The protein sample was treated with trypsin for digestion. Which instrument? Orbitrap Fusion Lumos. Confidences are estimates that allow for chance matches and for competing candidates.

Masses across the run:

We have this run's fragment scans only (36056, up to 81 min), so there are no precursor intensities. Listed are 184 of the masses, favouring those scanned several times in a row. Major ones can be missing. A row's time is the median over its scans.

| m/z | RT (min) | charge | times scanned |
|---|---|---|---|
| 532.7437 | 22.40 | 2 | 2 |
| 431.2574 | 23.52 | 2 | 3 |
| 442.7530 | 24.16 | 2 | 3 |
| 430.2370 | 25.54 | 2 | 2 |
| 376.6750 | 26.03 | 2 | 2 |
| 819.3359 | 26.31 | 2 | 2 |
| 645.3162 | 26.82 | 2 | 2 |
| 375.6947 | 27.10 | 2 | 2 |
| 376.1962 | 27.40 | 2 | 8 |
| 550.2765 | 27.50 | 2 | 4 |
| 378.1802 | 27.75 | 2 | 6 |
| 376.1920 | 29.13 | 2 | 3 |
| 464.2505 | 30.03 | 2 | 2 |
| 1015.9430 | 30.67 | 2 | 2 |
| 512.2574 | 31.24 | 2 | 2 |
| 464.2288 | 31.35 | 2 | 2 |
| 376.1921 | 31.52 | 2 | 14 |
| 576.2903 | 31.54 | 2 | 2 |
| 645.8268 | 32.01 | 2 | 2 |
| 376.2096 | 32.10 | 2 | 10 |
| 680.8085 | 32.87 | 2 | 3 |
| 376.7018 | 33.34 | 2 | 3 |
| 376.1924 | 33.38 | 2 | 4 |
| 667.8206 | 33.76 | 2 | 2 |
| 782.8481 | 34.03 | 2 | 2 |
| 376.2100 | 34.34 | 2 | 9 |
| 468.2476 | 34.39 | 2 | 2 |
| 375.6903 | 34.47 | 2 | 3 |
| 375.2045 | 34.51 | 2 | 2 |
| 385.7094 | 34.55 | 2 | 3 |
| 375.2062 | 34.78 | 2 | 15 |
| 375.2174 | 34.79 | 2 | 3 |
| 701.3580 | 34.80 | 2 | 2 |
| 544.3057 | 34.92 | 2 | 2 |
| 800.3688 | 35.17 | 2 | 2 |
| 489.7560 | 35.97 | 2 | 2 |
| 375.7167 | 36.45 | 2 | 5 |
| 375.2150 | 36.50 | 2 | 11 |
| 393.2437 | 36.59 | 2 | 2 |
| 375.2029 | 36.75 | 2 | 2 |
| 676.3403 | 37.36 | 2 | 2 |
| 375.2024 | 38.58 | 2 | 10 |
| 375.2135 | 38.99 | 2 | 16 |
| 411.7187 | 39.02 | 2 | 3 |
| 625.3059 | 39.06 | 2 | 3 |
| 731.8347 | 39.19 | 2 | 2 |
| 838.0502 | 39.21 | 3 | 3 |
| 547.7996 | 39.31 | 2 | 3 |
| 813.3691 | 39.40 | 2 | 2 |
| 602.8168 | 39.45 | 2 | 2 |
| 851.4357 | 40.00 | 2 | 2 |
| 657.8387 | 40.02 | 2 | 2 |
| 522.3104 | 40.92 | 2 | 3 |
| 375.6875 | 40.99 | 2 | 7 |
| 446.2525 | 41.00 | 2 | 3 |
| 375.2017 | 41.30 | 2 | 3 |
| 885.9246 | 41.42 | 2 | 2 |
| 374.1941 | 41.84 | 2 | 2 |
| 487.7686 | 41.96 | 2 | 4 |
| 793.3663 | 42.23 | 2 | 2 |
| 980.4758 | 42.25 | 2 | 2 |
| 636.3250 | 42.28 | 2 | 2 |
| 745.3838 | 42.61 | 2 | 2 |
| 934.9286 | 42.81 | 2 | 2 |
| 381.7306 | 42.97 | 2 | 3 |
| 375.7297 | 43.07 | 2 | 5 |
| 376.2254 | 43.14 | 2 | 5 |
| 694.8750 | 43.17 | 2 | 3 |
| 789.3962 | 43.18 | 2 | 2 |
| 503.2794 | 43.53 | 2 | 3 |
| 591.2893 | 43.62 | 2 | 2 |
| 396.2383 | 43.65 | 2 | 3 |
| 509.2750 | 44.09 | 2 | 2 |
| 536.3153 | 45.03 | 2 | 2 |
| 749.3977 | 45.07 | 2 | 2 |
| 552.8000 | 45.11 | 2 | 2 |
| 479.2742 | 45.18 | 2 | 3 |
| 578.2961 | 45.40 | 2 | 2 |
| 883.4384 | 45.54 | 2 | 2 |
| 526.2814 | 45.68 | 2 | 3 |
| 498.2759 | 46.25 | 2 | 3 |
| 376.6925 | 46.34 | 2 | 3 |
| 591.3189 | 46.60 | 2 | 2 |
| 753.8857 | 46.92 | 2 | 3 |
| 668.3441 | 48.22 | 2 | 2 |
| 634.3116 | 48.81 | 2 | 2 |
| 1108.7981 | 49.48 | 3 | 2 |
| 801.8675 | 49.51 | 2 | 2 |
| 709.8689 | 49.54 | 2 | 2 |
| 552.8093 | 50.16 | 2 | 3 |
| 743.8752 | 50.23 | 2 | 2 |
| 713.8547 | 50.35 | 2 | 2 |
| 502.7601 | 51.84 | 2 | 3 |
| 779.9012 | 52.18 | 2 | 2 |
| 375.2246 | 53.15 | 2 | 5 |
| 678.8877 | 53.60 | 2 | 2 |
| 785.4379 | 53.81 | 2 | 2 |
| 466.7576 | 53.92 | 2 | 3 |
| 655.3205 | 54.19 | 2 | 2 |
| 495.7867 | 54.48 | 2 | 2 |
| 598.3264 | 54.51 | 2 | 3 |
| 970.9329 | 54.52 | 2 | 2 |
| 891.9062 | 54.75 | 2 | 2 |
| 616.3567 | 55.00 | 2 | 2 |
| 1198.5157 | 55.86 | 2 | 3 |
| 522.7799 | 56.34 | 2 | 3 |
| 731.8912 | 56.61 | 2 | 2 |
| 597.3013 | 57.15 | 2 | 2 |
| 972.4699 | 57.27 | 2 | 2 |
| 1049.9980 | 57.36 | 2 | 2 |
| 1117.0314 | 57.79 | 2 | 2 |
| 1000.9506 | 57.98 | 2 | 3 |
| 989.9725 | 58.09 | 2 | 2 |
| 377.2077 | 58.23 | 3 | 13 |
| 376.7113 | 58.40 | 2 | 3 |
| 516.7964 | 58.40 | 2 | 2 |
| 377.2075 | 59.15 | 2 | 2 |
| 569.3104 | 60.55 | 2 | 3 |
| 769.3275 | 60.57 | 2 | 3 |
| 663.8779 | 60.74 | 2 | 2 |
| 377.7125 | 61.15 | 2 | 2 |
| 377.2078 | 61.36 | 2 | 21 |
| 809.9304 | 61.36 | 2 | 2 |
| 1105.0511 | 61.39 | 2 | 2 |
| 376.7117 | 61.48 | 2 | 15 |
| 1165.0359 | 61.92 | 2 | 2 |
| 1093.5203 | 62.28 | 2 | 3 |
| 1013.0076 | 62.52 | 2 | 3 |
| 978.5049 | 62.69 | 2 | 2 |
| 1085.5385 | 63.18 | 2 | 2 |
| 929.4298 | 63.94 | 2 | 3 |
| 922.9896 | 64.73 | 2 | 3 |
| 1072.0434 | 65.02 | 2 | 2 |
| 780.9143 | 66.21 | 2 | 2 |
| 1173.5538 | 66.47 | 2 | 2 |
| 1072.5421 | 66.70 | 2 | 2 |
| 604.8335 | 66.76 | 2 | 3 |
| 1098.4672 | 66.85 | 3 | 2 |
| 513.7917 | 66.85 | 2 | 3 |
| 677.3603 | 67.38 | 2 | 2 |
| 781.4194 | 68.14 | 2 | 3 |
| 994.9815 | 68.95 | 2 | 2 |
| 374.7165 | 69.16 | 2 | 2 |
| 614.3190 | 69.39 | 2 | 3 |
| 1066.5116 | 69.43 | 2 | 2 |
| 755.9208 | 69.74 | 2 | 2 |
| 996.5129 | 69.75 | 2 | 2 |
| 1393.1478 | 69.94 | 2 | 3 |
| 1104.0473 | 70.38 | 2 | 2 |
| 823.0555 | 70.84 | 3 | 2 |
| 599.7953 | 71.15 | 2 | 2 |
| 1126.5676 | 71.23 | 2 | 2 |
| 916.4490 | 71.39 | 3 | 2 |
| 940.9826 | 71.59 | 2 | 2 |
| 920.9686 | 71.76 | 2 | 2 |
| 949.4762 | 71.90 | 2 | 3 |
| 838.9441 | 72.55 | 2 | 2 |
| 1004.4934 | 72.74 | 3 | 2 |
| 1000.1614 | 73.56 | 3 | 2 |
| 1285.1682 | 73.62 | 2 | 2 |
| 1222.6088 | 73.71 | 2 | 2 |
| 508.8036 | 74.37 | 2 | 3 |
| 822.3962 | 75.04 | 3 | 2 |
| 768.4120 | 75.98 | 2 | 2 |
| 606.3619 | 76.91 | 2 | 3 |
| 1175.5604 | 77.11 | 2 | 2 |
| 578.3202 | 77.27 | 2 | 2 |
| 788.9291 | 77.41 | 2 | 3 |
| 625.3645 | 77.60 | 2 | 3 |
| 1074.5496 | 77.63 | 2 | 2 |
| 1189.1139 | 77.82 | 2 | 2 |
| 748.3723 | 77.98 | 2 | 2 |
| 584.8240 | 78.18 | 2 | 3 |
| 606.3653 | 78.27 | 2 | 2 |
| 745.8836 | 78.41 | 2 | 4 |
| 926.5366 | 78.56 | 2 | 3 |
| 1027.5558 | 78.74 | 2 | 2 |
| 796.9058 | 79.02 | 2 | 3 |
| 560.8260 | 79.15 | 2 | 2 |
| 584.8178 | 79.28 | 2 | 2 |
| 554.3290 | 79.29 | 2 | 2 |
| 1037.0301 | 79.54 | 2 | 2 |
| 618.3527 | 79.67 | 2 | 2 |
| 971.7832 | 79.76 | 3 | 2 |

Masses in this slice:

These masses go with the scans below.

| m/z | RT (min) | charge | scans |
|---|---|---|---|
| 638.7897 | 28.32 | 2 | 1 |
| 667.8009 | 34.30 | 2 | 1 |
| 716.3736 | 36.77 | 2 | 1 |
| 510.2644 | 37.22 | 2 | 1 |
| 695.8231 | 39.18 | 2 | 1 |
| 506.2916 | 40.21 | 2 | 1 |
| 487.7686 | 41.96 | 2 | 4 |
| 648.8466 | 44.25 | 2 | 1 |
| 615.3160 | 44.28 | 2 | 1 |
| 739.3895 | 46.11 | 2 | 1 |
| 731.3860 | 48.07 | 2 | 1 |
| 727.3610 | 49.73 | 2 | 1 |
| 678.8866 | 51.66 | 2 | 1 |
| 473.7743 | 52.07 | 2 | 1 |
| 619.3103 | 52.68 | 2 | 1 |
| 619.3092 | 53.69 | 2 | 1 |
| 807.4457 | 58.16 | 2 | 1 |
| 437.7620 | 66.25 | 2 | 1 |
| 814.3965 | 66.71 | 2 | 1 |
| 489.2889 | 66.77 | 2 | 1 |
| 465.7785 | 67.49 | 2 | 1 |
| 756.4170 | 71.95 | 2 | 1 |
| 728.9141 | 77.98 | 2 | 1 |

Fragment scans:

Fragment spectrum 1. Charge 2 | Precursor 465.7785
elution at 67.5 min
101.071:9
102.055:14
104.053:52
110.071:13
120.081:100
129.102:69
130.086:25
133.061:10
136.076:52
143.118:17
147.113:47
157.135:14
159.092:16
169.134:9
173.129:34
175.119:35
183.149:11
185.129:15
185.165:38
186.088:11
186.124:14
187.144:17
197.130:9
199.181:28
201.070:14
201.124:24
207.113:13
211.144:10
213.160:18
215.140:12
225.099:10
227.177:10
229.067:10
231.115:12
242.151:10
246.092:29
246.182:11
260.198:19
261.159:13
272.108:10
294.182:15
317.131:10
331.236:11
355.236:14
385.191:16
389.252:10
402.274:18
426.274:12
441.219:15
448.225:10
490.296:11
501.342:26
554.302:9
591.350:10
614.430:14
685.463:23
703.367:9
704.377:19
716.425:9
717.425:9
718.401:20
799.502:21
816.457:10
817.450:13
Likeliest peptide: MNALVAAIK
Estimated confidence: very high, 99%
Competing matches: none
Explained peaks: 129.102 (y1-18), 104.053 (Imm-M), 147.113 (y1), 246.092 (b2), 501.342 (y5), 130.086 (y1-17), 685.463 (y7), 799.502 (y8), 260.198 (y2), 402.274 (y4), 614.430 (y6), 355.236 (int. ALVA), 331.236 (y3), 317.131 (b3), 242.151 (int. VAA), 229.067 (b2-17)

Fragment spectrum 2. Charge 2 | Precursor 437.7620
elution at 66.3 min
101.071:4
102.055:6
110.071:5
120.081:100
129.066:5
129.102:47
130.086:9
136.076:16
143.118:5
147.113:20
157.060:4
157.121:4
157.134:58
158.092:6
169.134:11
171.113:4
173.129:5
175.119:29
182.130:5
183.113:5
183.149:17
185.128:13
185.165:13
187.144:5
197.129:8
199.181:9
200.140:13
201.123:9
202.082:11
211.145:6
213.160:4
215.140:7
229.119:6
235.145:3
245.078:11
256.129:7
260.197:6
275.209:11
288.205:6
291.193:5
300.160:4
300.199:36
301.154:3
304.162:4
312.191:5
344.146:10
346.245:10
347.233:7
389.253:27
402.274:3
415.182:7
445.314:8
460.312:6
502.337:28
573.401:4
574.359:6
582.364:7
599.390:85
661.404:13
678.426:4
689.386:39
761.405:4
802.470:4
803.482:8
Likeliest peptide: ALDDLKAK isolated at M+1
Estimated confidence: very high, 99%
Competing matches: none
Explained peaks: 157.134 (a2), 129.102 (y1-18), 689.386 (y6), 147.113 (y1), 200.140 (y2-18), 185.128 (b2), 344.146 (int. LDD), 346.245 (y3), 130.086 (y1-17), 201.123 (y2-17), 415.182 (b4), 574.359 (y5), 300.160 (b3), 802.470 (y7)

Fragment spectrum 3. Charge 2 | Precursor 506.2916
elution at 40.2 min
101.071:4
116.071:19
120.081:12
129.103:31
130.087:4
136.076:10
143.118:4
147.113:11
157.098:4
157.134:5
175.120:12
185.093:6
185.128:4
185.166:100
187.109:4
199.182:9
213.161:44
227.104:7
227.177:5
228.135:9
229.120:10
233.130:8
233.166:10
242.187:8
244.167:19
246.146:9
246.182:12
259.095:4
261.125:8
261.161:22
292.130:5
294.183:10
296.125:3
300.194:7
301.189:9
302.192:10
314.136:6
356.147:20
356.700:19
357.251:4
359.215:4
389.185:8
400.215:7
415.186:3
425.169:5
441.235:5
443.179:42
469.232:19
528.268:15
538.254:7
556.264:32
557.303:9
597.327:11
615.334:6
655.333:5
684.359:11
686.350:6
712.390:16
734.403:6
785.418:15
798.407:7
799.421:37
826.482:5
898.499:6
Likeliest peptide: LVSPEELKP
Estimated confidence: very high, 99%
Competing matches: none
Explained peaks: 185.166 (a2), 213.161 (b2), 443.179 (int. SPEE), 799.421 (y7), 356.147 (int. PEE), 244.167 (y2), 116.071 (y1), 356.700 (y6^2+), 469.232 (int. PEEL), 712.390 (y6), 597.327 (y5-18), 300.194 (b3), 400.215 (y7^2+), 898.499 (y8), 314.136 (int. SPE), 615.334 (y5), 441.235 (y8-17^2+), 655.333 (b6), 357.251 (y3), 296.125 (int. SPE-18)

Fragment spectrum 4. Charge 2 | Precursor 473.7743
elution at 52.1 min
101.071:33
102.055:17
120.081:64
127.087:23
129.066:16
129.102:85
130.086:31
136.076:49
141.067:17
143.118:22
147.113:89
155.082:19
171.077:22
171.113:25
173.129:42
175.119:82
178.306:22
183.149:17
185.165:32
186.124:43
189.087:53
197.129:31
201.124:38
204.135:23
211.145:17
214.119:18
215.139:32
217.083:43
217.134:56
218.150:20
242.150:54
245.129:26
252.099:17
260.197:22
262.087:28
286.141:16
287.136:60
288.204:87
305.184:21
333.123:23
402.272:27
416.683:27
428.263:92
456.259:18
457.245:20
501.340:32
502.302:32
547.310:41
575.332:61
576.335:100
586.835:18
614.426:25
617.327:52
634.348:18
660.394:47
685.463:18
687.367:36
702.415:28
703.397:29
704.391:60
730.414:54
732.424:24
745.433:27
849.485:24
Relative to scan 1, the neutral mass is about 15.99 Da heavier. Recurring here: scan 1's y1, y2, y4, y5, y6 and y7. Shifted by that mass: scan 1's b2 to 262.087, b3 to 333.123.
Likeliest peptide: M[+15.9949]NALVAAIK
Estimated confidence: high, 90%
Competing matches: none
Explained peaks: 147.113 (y1), 129.102 (y1-18), 501.340 (y5), 130.086 (y1-17), 262.087 (b2), 402.272 (y4), 614.426 (y6), 333.123 (b3), 260.197 (y2), 685.463 (y7)

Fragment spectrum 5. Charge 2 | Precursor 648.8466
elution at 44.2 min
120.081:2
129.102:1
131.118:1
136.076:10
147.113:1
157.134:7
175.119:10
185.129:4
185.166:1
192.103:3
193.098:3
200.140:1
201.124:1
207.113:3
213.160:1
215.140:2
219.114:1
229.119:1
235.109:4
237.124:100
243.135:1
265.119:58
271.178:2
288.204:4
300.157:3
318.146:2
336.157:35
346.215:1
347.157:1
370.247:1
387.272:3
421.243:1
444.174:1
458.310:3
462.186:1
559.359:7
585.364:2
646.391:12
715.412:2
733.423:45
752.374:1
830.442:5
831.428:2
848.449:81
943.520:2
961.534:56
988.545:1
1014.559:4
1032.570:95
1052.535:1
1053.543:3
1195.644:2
Likeliest peptide: TYAIDRQFLLG
Estimated confidence: high, 90%
Competing matches: none
Explained peaks: 237.124 (a2), 1032.570 (y9), 848.449 (y7), 265.119 (b2), 961.534 (y8), 733.423 (y6), 336.157 (b3), 136.076 (Imm-Y), 830.442 (y7-18), 1014.559 (y9-18), 943.520 (y8-18), 318.146 (b3-18), 120.081 (Imm-F), 831.428 (y7-17), 1195.644 (y10)

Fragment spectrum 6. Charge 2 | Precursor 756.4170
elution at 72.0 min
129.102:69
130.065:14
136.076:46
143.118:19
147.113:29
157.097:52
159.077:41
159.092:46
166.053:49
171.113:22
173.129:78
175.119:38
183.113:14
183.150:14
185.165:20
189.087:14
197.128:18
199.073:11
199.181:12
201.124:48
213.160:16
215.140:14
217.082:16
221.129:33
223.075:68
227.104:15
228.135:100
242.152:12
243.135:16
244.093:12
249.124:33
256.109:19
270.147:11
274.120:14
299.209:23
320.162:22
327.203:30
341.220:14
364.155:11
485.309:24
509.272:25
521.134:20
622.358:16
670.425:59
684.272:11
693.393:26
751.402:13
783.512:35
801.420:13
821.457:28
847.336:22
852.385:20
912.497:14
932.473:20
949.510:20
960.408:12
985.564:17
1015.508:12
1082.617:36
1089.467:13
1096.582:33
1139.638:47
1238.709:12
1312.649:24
Likeliest peptide: WSVGPSDLPTALIR
Estimated confidence: very high, 99%
Competing matches: none
Explained peaks: 670.425 (y6), 1139.638 (y11), 159.092 (Imm-W), 175.119 (y1), 1082.617 (y10), 783.512 (y7), 256.109 (b2-18), 985.564 (y9), 274.120 (b2), 1238.709 (y12)

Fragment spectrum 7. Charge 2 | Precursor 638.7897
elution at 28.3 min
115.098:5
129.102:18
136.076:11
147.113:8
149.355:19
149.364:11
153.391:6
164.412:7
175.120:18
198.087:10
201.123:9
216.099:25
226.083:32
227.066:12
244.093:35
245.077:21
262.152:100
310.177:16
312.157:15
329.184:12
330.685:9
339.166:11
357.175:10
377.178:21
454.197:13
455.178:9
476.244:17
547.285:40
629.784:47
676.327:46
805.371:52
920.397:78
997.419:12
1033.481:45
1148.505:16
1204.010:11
Likeliest peptide: QDIDEEAVDSR
Estimated confidence: low, 50%
Competing matches: QDIEDEAVDSR (very low, 25%)
The order of two neighbouring residues is in doubt.
Explained peaks under the best match: 262.152 (y2), 920.397 (y8), 805.371 (y7), 629.784 (precursor-18^2+), 676.327 (y6), 1033.481 (y9), 547.285 (y5), 244.093 (b2), 226.083 (b2-18), 216.099 (a2), 245.077 (int. DE), 377.178 (y3), 175.120 (y1), 476.244 (y4), 1148.505 (y10), 454.197 (b4-18), 329.184 (a3), 997.419 (b9-18), 227.066 (b2-17), 339.166 (b3-18), 357.175 (b3), 455.178 (b4-17)

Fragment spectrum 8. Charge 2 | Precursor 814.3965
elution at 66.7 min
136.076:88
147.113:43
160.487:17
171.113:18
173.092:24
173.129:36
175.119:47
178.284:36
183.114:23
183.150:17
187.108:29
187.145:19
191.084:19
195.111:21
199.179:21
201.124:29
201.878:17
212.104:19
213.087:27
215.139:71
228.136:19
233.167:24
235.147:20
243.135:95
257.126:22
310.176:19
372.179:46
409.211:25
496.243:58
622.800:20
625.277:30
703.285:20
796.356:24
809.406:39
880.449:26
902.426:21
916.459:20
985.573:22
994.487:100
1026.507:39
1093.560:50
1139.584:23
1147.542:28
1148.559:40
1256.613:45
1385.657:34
Likeliest peptide: IEEYVNAALESFDK
Estimated confidence: very high, 99%
Competing matches: none
Explained peaks: 994.487 (y9), 243.135 (b2), 136.076 (Imm-Y), 215.139 (a2), 496.243 (y4), 1093.560 (y10), 372.179 (b3), 1256.613 (y11), 147.113 (y1), 809.406 (y7), 1385.657 (y12), 625.277 (y5), 880.449 (y8), 409.211 (y3), 257.126 (int. NAA)

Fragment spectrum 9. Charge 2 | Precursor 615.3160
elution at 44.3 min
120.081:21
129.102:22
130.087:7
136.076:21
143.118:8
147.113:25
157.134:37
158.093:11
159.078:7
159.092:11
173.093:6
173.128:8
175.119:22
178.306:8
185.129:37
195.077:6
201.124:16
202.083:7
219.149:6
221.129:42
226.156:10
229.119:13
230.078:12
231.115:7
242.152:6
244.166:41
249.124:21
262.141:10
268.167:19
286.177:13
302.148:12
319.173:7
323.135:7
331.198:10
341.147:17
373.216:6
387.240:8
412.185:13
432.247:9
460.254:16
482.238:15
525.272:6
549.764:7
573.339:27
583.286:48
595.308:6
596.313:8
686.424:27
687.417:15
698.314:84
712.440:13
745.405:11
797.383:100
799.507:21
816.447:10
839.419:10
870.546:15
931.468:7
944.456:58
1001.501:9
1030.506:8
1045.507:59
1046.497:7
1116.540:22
Likeliest peptide: LATFVDTYGSR
Estimated confidence: very high, 99%
Competing matches: none
Explained peaks: 797.383 (y7), 698.314 (y6), 1045.507 (y9), 944.456 (y8), 583.286 (y5), 221.129 (int. TF-28), 185.129 (b2), 157.134 (a2), 175.119 (y1), 1116.540 (y10), 249.124 (int. TF), 136.076 (Imm-Y), 120.081 (Imm-F), 268.167 (b3-18), 341.147 (y6-17^2+), 482.238 (y4), 286.177 (b3), 302.148 (y3-17), 158.093 (y1-17), 231.115 (int. TF-18), 319.173 (y3), 549.764 (y10-18^2+), 173.093 (int. AT)

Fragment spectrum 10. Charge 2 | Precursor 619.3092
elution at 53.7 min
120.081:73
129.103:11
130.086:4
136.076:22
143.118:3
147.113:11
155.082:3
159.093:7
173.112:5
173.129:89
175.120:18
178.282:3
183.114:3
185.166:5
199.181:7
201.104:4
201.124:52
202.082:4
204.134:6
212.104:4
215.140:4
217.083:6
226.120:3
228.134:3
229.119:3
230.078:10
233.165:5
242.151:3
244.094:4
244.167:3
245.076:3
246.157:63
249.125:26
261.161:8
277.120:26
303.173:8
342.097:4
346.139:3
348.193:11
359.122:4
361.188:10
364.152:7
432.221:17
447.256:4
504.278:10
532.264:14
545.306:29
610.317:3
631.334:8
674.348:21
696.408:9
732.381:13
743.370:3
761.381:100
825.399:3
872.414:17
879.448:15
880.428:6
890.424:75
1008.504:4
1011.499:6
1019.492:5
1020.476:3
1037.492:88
Likeliest peptide: SLFESELADAR
Estimated confidence: very high, 99%
Competing matches: none
Explained peaks: 761.381 (y7), 173.129 (a2), 1037.492 (y9), 890.424 (y8), 120.081 (Imm-F), 246.157 (y2), 201.124 (b2), 545.306 (y5), 249.125 (int. FE-28), 277.120 (int. FE), 674.348 (y6), 175.120 (y1), 432.221 (y4), 872.414 (y8-18), 348.193 (b3), 361.188 (y3), 261.161 (int. LF), 364.152 (int. FES), 217.083 (int. ES), 233.165 (int. LF-28), 1020.476 (y9-17), 346.139 (int. FES-18), 743.370 (y7-18), 183.114 (b2-18)

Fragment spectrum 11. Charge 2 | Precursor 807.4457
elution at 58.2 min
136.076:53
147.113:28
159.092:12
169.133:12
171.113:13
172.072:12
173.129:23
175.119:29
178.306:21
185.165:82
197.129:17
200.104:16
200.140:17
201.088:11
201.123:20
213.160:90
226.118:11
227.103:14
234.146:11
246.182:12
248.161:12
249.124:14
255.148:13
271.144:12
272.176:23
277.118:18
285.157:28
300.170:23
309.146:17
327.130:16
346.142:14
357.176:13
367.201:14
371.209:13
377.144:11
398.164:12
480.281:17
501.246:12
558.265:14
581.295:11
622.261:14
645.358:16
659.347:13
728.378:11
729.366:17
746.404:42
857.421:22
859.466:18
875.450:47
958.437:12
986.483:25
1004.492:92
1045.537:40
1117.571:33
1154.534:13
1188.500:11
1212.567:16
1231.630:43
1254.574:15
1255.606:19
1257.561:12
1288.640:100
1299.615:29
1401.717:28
Likeliest peptide: VLIGNLEETGNDLVK
Estimated confidence: very high, 99%
Competing matches: none
Explained peaks: 1288.640 (y12), 1004.492 (y9), 213.160 (b2), 185.165 (a2), 875.450 (y8), 1231.630 (y11), 746.404 (y7), 1117.571 (y10), 1401.717 (y13), 147.113 (y1), 285.157 (int. IGN), 986.483 (y9-18), 480.281 (b5-17), 645.358 (y6), 171.113 (int. IG), 357.176 (int. NLE), 172.072 (int. GN), 246.182 (y2)

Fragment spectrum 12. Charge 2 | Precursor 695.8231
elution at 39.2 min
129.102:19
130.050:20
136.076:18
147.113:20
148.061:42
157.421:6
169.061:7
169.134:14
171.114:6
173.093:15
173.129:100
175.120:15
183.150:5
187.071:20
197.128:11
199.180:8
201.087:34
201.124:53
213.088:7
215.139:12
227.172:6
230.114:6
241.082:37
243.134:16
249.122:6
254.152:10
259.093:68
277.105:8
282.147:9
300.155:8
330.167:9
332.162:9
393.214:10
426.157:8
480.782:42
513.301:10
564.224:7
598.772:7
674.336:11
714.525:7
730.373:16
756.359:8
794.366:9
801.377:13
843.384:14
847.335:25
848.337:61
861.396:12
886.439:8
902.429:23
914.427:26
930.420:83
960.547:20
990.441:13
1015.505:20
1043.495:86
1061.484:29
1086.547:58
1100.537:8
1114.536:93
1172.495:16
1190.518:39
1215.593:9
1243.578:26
Likeliest peptide: SLEAERDELAEE
Estimated confidence: very high, 99%
Competing matches: none
Explained peaks: 173.129 (a2), 1114.536 (b10), 1043.495 (b9), 930.420 (b8), 259.093 (y2-18), 1086.547 (a10), 201.124 (b2), 148.061 (y1), 1190.518 (y10), 201.087 (int. EA), 1061.484 (y9), 1243.578 (b11), 902.429 (a8), 1015.505 (a9), 130.050 (y1-18), 243.134 (int. LE), 173.093 (int. EA-28), 843.384 (y7-18), 801.377 (b7), 990.441 (y8), 215.139 (int. LE-28), 861.396 (y7), 1215.593 (a11), 330.167 (b3), 277.105 (y2)

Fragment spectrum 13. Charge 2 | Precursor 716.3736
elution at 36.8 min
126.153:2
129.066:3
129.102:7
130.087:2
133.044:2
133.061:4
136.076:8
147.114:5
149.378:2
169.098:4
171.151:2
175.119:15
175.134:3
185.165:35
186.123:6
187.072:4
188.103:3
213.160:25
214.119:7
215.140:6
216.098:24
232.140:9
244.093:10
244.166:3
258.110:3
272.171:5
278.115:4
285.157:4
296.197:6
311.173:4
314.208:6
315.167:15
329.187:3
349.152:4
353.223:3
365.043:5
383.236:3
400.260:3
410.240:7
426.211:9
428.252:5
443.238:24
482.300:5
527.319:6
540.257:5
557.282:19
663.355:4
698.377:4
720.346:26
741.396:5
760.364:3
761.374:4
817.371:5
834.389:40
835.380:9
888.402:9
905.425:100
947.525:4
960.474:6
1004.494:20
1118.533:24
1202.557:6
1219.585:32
Likeliest peptide: VLTNVANYNPNGR
Estimated confidence: very high, 99%
Competing matches: none
Explained peaks: 905.425 (y8), 834.389 (y7), 185.165 (a2), 1219.585 (y11), 720.346 (y6), 213.160 (b2), 1118.533 (y10), 443.238 (y4), 216.098 (int. TN), 1004.494 (y9), 557.282 (y5), 175.119 (y1), 315.167 (int. TNV), 232.140 (y2), 426.211 (y4-17), 888.402 (y8-17), 136.076 (Imm-Y), 410.240 (b4-18), 214.119 (int. NV), 527.319 (b5), 215.140 (int. LT), 314.208 (b3), 186.123 (int. NV-28), 296.197 (b3-18), 1202.557 (y11-17), 540.257 (y5-17), 428.252 (b4), 278.115 (int. NY), 349.152 (int. ANY), 285.157 (int. NVA), 400.260 (a4), 188.103 (int. TN-28)

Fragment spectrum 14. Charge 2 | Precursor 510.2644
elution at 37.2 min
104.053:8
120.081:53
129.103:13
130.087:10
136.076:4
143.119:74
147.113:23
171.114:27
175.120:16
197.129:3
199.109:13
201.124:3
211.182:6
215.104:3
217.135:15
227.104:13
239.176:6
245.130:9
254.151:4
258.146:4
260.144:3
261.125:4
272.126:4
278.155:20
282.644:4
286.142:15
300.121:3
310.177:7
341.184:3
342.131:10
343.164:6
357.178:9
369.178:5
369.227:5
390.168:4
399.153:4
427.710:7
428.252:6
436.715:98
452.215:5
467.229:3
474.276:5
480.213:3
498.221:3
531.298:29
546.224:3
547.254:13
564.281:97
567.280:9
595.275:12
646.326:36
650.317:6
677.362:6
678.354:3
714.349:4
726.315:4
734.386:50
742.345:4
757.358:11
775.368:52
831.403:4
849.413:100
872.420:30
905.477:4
Likeliest peptide: AVDGLPYER
Estimated confidence: very high, 99%
Competing matches: none
Explained peaks: 849.413 (y7), 564.281 (y4), 143.119 (a2), 734.386 (y6), 171.114 (b2), 175.120 (y1), 286.142 (b3), 547.254 (y4-17), 343.164 (b4), 677.362 (y5), 136.076 (Imm-Y), 272.126 (int. VDG), 390.168 (int. PYE), 831.403 (y7-18), 282.644 (y4^2+), 261.125 (int. PY), 258.146 (a3), 467.229 (y3), 215.104 (int. VD)

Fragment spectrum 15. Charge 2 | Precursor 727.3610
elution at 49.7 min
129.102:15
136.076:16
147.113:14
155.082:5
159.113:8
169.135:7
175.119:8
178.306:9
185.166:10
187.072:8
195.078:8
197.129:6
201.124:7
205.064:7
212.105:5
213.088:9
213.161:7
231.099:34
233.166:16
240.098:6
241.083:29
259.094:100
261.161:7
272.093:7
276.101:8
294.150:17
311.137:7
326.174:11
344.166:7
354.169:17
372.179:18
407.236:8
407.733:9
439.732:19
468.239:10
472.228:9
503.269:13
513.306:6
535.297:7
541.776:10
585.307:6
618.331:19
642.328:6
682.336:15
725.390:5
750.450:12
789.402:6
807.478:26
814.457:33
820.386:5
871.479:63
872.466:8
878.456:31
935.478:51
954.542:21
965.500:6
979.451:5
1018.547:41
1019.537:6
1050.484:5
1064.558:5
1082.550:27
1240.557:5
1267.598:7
Likeliest peptide: EEIFGPVM[+15.9949]QIM[+15.9949]K
Estimated confidence: very high, 99%
Competing matches: none
Explained peaks: 259.094 (b2), 871.479 (y8-64), 935.478 (y8), 1018.547 (y9-64), 231.099 (a2), 814.457 (y7-64), 878.456 (y7), 241.083 (b2-18), 1082.550 (y9), 439.732 (y7^2+), 618.331 (y5-64), 372.179 (b3), 294.150 (y2), 354.169 (b3-18), 233.166 (int. IF-28), 129.102 (y1-18), 682.336 (y5), 147.113 (y1), 468.239 (y8^2+), 541.776 (y9^2+), 407.733 (y7-64^2+), 472.228 (int. PVM[+15.9949]Q), 407.236 (y3), 276.101 (int. M[+15.9949]Q), 344.166 (int. PVM[+15.9949]), 535.297 (y4), 261.161 (int. IF), 169.135 (int. PV-28), 197.129 (int. PV), 155.082 (int. GP)

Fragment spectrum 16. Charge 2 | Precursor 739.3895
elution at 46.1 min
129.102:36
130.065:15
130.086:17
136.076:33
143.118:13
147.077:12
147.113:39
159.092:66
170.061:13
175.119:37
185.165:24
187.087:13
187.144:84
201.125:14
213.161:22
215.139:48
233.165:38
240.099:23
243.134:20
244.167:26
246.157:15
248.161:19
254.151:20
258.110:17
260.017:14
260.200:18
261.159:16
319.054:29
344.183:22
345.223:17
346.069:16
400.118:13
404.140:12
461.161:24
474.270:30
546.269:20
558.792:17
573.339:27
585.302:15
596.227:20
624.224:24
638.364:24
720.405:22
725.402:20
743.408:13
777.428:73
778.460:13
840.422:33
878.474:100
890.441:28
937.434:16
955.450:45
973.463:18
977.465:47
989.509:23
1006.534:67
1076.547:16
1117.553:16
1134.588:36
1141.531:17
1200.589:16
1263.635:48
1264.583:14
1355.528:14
Likeliest peptide: TLEQQTGFVEVAR
Estimated confidence: very high, 99%
Competing matches: none
Explained peaks: 878.474 (y8), 187.144 (a2), 777.428 (y7), 1006.534 (y9), 1263.635 (y11), 215.139 (b2), 175.119 (y1), 1134.588 (y10), 474.270 (y4), 573.339 (y5), 989.509 (y9-17), 344.183 (b3), 720.405 (y6), 345.223 (y3), 558.792 (y10-18^2+), 246.157 (y2)

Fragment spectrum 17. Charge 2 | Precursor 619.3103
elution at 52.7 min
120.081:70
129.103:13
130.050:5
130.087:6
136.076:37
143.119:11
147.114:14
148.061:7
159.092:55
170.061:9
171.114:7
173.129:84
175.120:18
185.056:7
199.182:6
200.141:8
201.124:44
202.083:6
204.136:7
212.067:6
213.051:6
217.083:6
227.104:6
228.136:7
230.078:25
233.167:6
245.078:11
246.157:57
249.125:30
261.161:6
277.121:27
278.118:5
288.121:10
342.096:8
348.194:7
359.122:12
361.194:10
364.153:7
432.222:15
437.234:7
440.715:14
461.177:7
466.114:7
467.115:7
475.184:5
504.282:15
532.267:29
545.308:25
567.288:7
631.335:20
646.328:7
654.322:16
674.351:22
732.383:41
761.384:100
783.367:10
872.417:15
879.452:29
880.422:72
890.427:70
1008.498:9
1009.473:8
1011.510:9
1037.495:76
The same precursor as scan 10. Recurring here: scan 10's y1, y2, y4, y5, y6, y7, y8 and y9.
Likeliest peptide: SLFESELADAR
Estimated confidence: very high, 99%
Competing matches: none
Explained peaks: 761.384 (y7), 173.129 (a2), 1037.495 (y9), 120.081 (Imm-F), 890.427 (y8), 246.157 (y2), 201.124 (b2), 249.125 (int. FE-28), 277.121 (int. FE), 545.308 (y5), 674.351 (y6), 175.120 (y1), 872.417 (y8-18), 432.222 (y4), 348.194 (b3), 364.153 (int. FES), 261.161 (int. LF), 217.083 (int. ES), 233.167 (int. LF-28)

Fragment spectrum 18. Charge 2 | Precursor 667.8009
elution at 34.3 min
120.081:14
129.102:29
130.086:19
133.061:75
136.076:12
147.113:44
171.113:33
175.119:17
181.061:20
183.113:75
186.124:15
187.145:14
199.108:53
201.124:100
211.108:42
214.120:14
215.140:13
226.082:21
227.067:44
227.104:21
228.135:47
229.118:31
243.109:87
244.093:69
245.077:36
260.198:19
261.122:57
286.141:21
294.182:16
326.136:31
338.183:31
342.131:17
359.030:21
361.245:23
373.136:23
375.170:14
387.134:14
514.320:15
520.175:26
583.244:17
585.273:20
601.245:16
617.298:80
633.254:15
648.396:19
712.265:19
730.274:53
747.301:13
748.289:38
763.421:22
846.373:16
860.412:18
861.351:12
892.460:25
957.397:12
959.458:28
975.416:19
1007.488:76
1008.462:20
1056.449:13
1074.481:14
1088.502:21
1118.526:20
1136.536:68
Likeliest peptide: EVDEQM[+15.9949]LNVQN
Estimated confidence: very high, 99%
Competing matches: none
Explained peaks: 201.124 (a2), 243.109 (y2-18), 133.061 (y1), 244.093 (y2-17), 261.122 (y2), 730.274 (b6-18), 211.108 (b2-18), 748.289 (b6), 229.118 (b2), 326.136 (b3-18), 520.175 (int. DEQM[+15.9949]), 373.136 (int. DEQ), 975.416 (b8), 583.244 (b5-18), 601.245 (b5), 375.170 (int. M[+15.9949]LN), 1074.481 (b9), 1056.449 (b9-18), 957.397 (b8-18), 861.351 (b7)

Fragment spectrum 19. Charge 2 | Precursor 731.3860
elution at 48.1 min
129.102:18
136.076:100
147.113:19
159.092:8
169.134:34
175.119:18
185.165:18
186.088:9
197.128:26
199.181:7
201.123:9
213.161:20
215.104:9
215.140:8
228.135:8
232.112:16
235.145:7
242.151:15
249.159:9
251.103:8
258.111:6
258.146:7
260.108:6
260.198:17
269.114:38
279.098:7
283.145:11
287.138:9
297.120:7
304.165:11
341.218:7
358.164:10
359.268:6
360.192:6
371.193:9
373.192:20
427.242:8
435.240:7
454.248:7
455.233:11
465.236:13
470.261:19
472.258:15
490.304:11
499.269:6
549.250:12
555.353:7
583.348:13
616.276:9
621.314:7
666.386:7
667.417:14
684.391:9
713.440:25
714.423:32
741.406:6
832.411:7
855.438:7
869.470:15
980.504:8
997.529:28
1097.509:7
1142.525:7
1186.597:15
Likeliest peptide: VLEQLTGQQPVYS
Estimated confidence: very high, 99%
Competing matches: none
Explained peaks: 136.076 (Imm-Y), 269.114 (y2), 997.529 (b9), 213.161 (b2), 470.261 (b4), 185.165 (a2), 869.470 (b8), 583.348 (b5), 465.236 (y4), 684.391 (b6), 371.193 (int. LEQ), 287.138 (int. TGQ), 980.504 (b9-17), 251.103 (y2-18), 666.386 (b6-18), 555.353 (a5), 360.192 (int. PVY), 741.406 (b7)

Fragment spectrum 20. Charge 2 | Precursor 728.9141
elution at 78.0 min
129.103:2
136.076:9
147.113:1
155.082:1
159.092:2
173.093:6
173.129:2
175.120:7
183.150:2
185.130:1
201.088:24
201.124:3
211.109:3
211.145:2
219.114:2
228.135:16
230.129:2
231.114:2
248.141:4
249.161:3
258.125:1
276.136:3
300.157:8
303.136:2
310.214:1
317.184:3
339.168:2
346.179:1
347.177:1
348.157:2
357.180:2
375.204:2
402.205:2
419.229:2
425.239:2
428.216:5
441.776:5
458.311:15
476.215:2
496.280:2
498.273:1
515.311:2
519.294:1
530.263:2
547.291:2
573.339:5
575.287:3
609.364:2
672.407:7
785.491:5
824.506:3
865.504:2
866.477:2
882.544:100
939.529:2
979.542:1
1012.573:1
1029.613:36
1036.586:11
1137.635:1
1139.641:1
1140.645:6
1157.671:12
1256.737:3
Likeliest peptide: AEVQFPIVDALVR
Estimated confidence: very high, 99%
Competing matches: none
Explained peaks: 882.544 (y8), 1029.613 (y9), 201.088 (b2), 228.135 (int. VQ), 458.311 (y4), 1157.671 (y10), 300.157 (b3), 672.407 (y6), 175.120 (y1), 173.093 (a2), 1140.645 (y10-17), 785.491 (y7), 441.776 (y8^2+), 428.216 (b4), 573.339 (y5), 248.141 (int. QF-28), 276.136 (int. QF), 1256.737 (y11), 575.287 (b5), 183.150 (int. PI-28), 609.364 (int. PIVDAL), 211.145 (int. PI), 375.204 (int. VQF), 339.168 (int. EVQ-18), 425.239 (int. PIVD), 866.477 (b8-18), 496.280 (int. PIVDA), 547.291 (a5), 357.180 (int. EVQ), 515.311 (y9^2+), 185.130 (int. AL), 310.214 (int. PIV)

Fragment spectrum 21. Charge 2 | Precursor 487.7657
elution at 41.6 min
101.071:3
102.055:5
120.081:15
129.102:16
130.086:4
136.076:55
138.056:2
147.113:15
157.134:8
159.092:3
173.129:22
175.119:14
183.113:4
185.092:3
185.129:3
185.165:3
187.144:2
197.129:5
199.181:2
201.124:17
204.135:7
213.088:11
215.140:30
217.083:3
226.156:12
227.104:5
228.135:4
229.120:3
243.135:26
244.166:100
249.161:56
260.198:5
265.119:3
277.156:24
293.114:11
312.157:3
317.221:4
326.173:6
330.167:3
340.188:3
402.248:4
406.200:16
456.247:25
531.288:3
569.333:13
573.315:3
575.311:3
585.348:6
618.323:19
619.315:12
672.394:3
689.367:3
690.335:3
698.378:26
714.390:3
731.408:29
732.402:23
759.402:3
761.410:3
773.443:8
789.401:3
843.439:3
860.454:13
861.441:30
Likeliest peptide: LYELPDPK
Estimated confidence: high, 95%
Competing matches: none
Explained peaks: 244.166 (y2), 249.161 (a2), 136.076 (Imm-Y), 215.140 (int. EL-28), 861.441 (y7), 243.135 (int. EL), 698.378 (y6), 456.247 (y4), 277.156 (b2), 129.102 (y1-18), 406.200 (b3), 147.113 (y1), 569.333 (y5), 226.156 (y2-18), 293.114 (int. YE), 213.088 (int. PD), 326.173 (int. LPD), 102.055 (Imm-E), 130.086 (y1-17), 340.188 (int. ELP), 265.119 (int. YE-28), 185.092 (int. PD-28)

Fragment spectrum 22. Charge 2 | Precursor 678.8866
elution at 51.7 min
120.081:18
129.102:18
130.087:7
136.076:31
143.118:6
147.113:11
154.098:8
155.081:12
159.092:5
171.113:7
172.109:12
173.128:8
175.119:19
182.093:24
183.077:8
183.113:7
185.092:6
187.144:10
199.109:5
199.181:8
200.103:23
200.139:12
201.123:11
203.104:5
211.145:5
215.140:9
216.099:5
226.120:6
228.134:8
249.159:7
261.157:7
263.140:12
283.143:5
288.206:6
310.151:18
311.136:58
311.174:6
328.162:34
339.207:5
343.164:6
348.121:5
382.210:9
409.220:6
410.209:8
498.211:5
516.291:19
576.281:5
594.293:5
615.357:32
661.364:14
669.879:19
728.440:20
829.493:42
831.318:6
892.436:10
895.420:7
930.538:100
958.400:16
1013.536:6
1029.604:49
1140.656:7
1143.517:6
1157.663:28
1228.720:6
Likeliest peptide: QAQVTTLVNNLR
Estimated confidence: very high, 99%
Competing matches: none
Explained peaks: 930.538 (y8), 311.136 (b3-17), 1029.604 (y9), 829.493 (y7), 328.162 (b3), 615.357 (y5), 1157.663 (y10), 182.093 (b2-18), 200.103 (b2), 728.440 (y6), 669.879 (precursor-18^2+), 175.119 (y1), 516.291 (y4), 310.151 (b3-18), 172.109 (a2), 200.139 (int. QV-28), 201.123 (int. VT), 187.144 (int. TL-28), 215.140 (int. TL), 410.209 (b4-17), 183.077 (b2-17), 228.134 (int. QV), 173.128 (int. VT-28), 183.113 (int. VT-18), 1228.720 (y11), 409.220 (b4-18), 185.092 (int. TT-18), 288.206 (y2), 203.104 (int. TT)

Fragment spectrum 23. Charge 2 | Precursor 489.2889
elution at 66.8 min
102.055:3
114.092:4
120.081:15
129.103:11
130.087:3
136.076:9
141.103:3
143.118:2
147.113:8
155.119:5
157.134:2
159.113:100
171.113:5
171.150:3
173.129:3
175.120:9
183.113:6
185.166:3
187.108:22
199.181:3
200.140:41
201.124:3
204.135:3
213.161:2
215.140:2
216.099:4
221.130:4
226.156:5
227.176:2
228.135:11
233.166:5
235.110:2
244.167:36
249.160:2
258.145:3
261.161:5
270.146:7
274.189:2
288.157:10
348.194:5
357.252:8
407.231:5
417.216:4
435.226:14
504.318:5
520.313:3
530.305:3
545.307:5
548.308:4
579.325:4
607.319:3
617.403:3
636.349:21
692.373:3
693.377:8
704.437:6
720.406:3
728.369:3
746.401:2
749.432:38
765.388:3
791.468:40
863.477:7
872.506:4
Likeliest peptide: SVSSLFLPK
Estimated confidence: very high, 99%
Competing matches: none
Explained peaks: 159.113 (a2), 791.468 (y7), 244.167 (y2), 187.108 (b2), 120.081 (Imm-F), 435.226 (int. SSLF), 129.103 (y1-18), 288.157 (int. SSL), 147.113 (y1), 357.252 (y3), 270.146 (int. SSL-18), 704.437 (y6), 183.113 (int. SL-18), 233.166 (int. LF-28), 261.161 (int. LF), 504.318 (y4), 226.156 (y2-18), 348.194 (int. SLF), 201.124 (int. SL), 617.403 (y5), 173.129 (int. SL-28), 130.087 (y1-17)

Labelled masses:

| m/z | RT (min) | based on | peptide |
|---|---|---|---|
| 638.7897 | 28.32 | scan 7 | QDIDEEAVDSR (uncertain) |
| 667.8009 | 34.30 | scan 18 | EVDEQM[+15.9949]LNVQN |
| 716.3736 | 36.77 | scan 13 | VLTNVANYNPNGR |
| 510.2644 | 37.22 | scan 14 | AVDGLPYER |
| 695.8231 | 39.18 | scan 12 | SLEAERDELAEE |
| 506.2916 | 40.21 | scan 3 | LVSPEELKP |
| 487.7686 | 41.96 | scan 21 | LYELPDPK |
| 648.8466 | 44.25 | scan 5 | TYAIDRQFLLG |
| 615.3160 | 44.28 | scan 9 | LATFVDTYGSR |
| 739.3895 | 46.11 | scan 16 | TLEQQTGFVEVAR |
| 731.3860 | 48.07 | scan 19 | VLEQLTGQQPVYS |
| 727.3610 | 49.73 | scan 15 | EEIFGPVM[+15.9949]QIM[+15.9949]K |
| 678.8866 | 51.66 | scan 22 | QAQVTTLVNNLR |
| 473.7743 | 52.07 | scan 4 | M[+15.9949]NALVAAIK |
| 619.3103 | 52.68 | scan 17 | SLFESELADAR |
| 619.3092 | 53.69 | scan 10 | SLFESELADAR |
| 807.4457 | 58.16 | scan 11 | VLIGNLEETGNDLVK |
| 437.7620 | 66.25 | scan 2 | ALDDLKAK isolated at M+1 |
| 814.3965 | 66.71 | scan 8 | IEEYVNAALESFDK |
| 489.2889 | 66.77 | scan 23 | SVSSLFLPK |
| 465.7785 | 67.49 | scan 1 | MNALVAAIK |
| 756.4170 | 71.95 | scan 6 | WSVGPSDLPTALIR |
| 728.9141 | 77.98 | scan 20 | AEVQFPIVDALVR |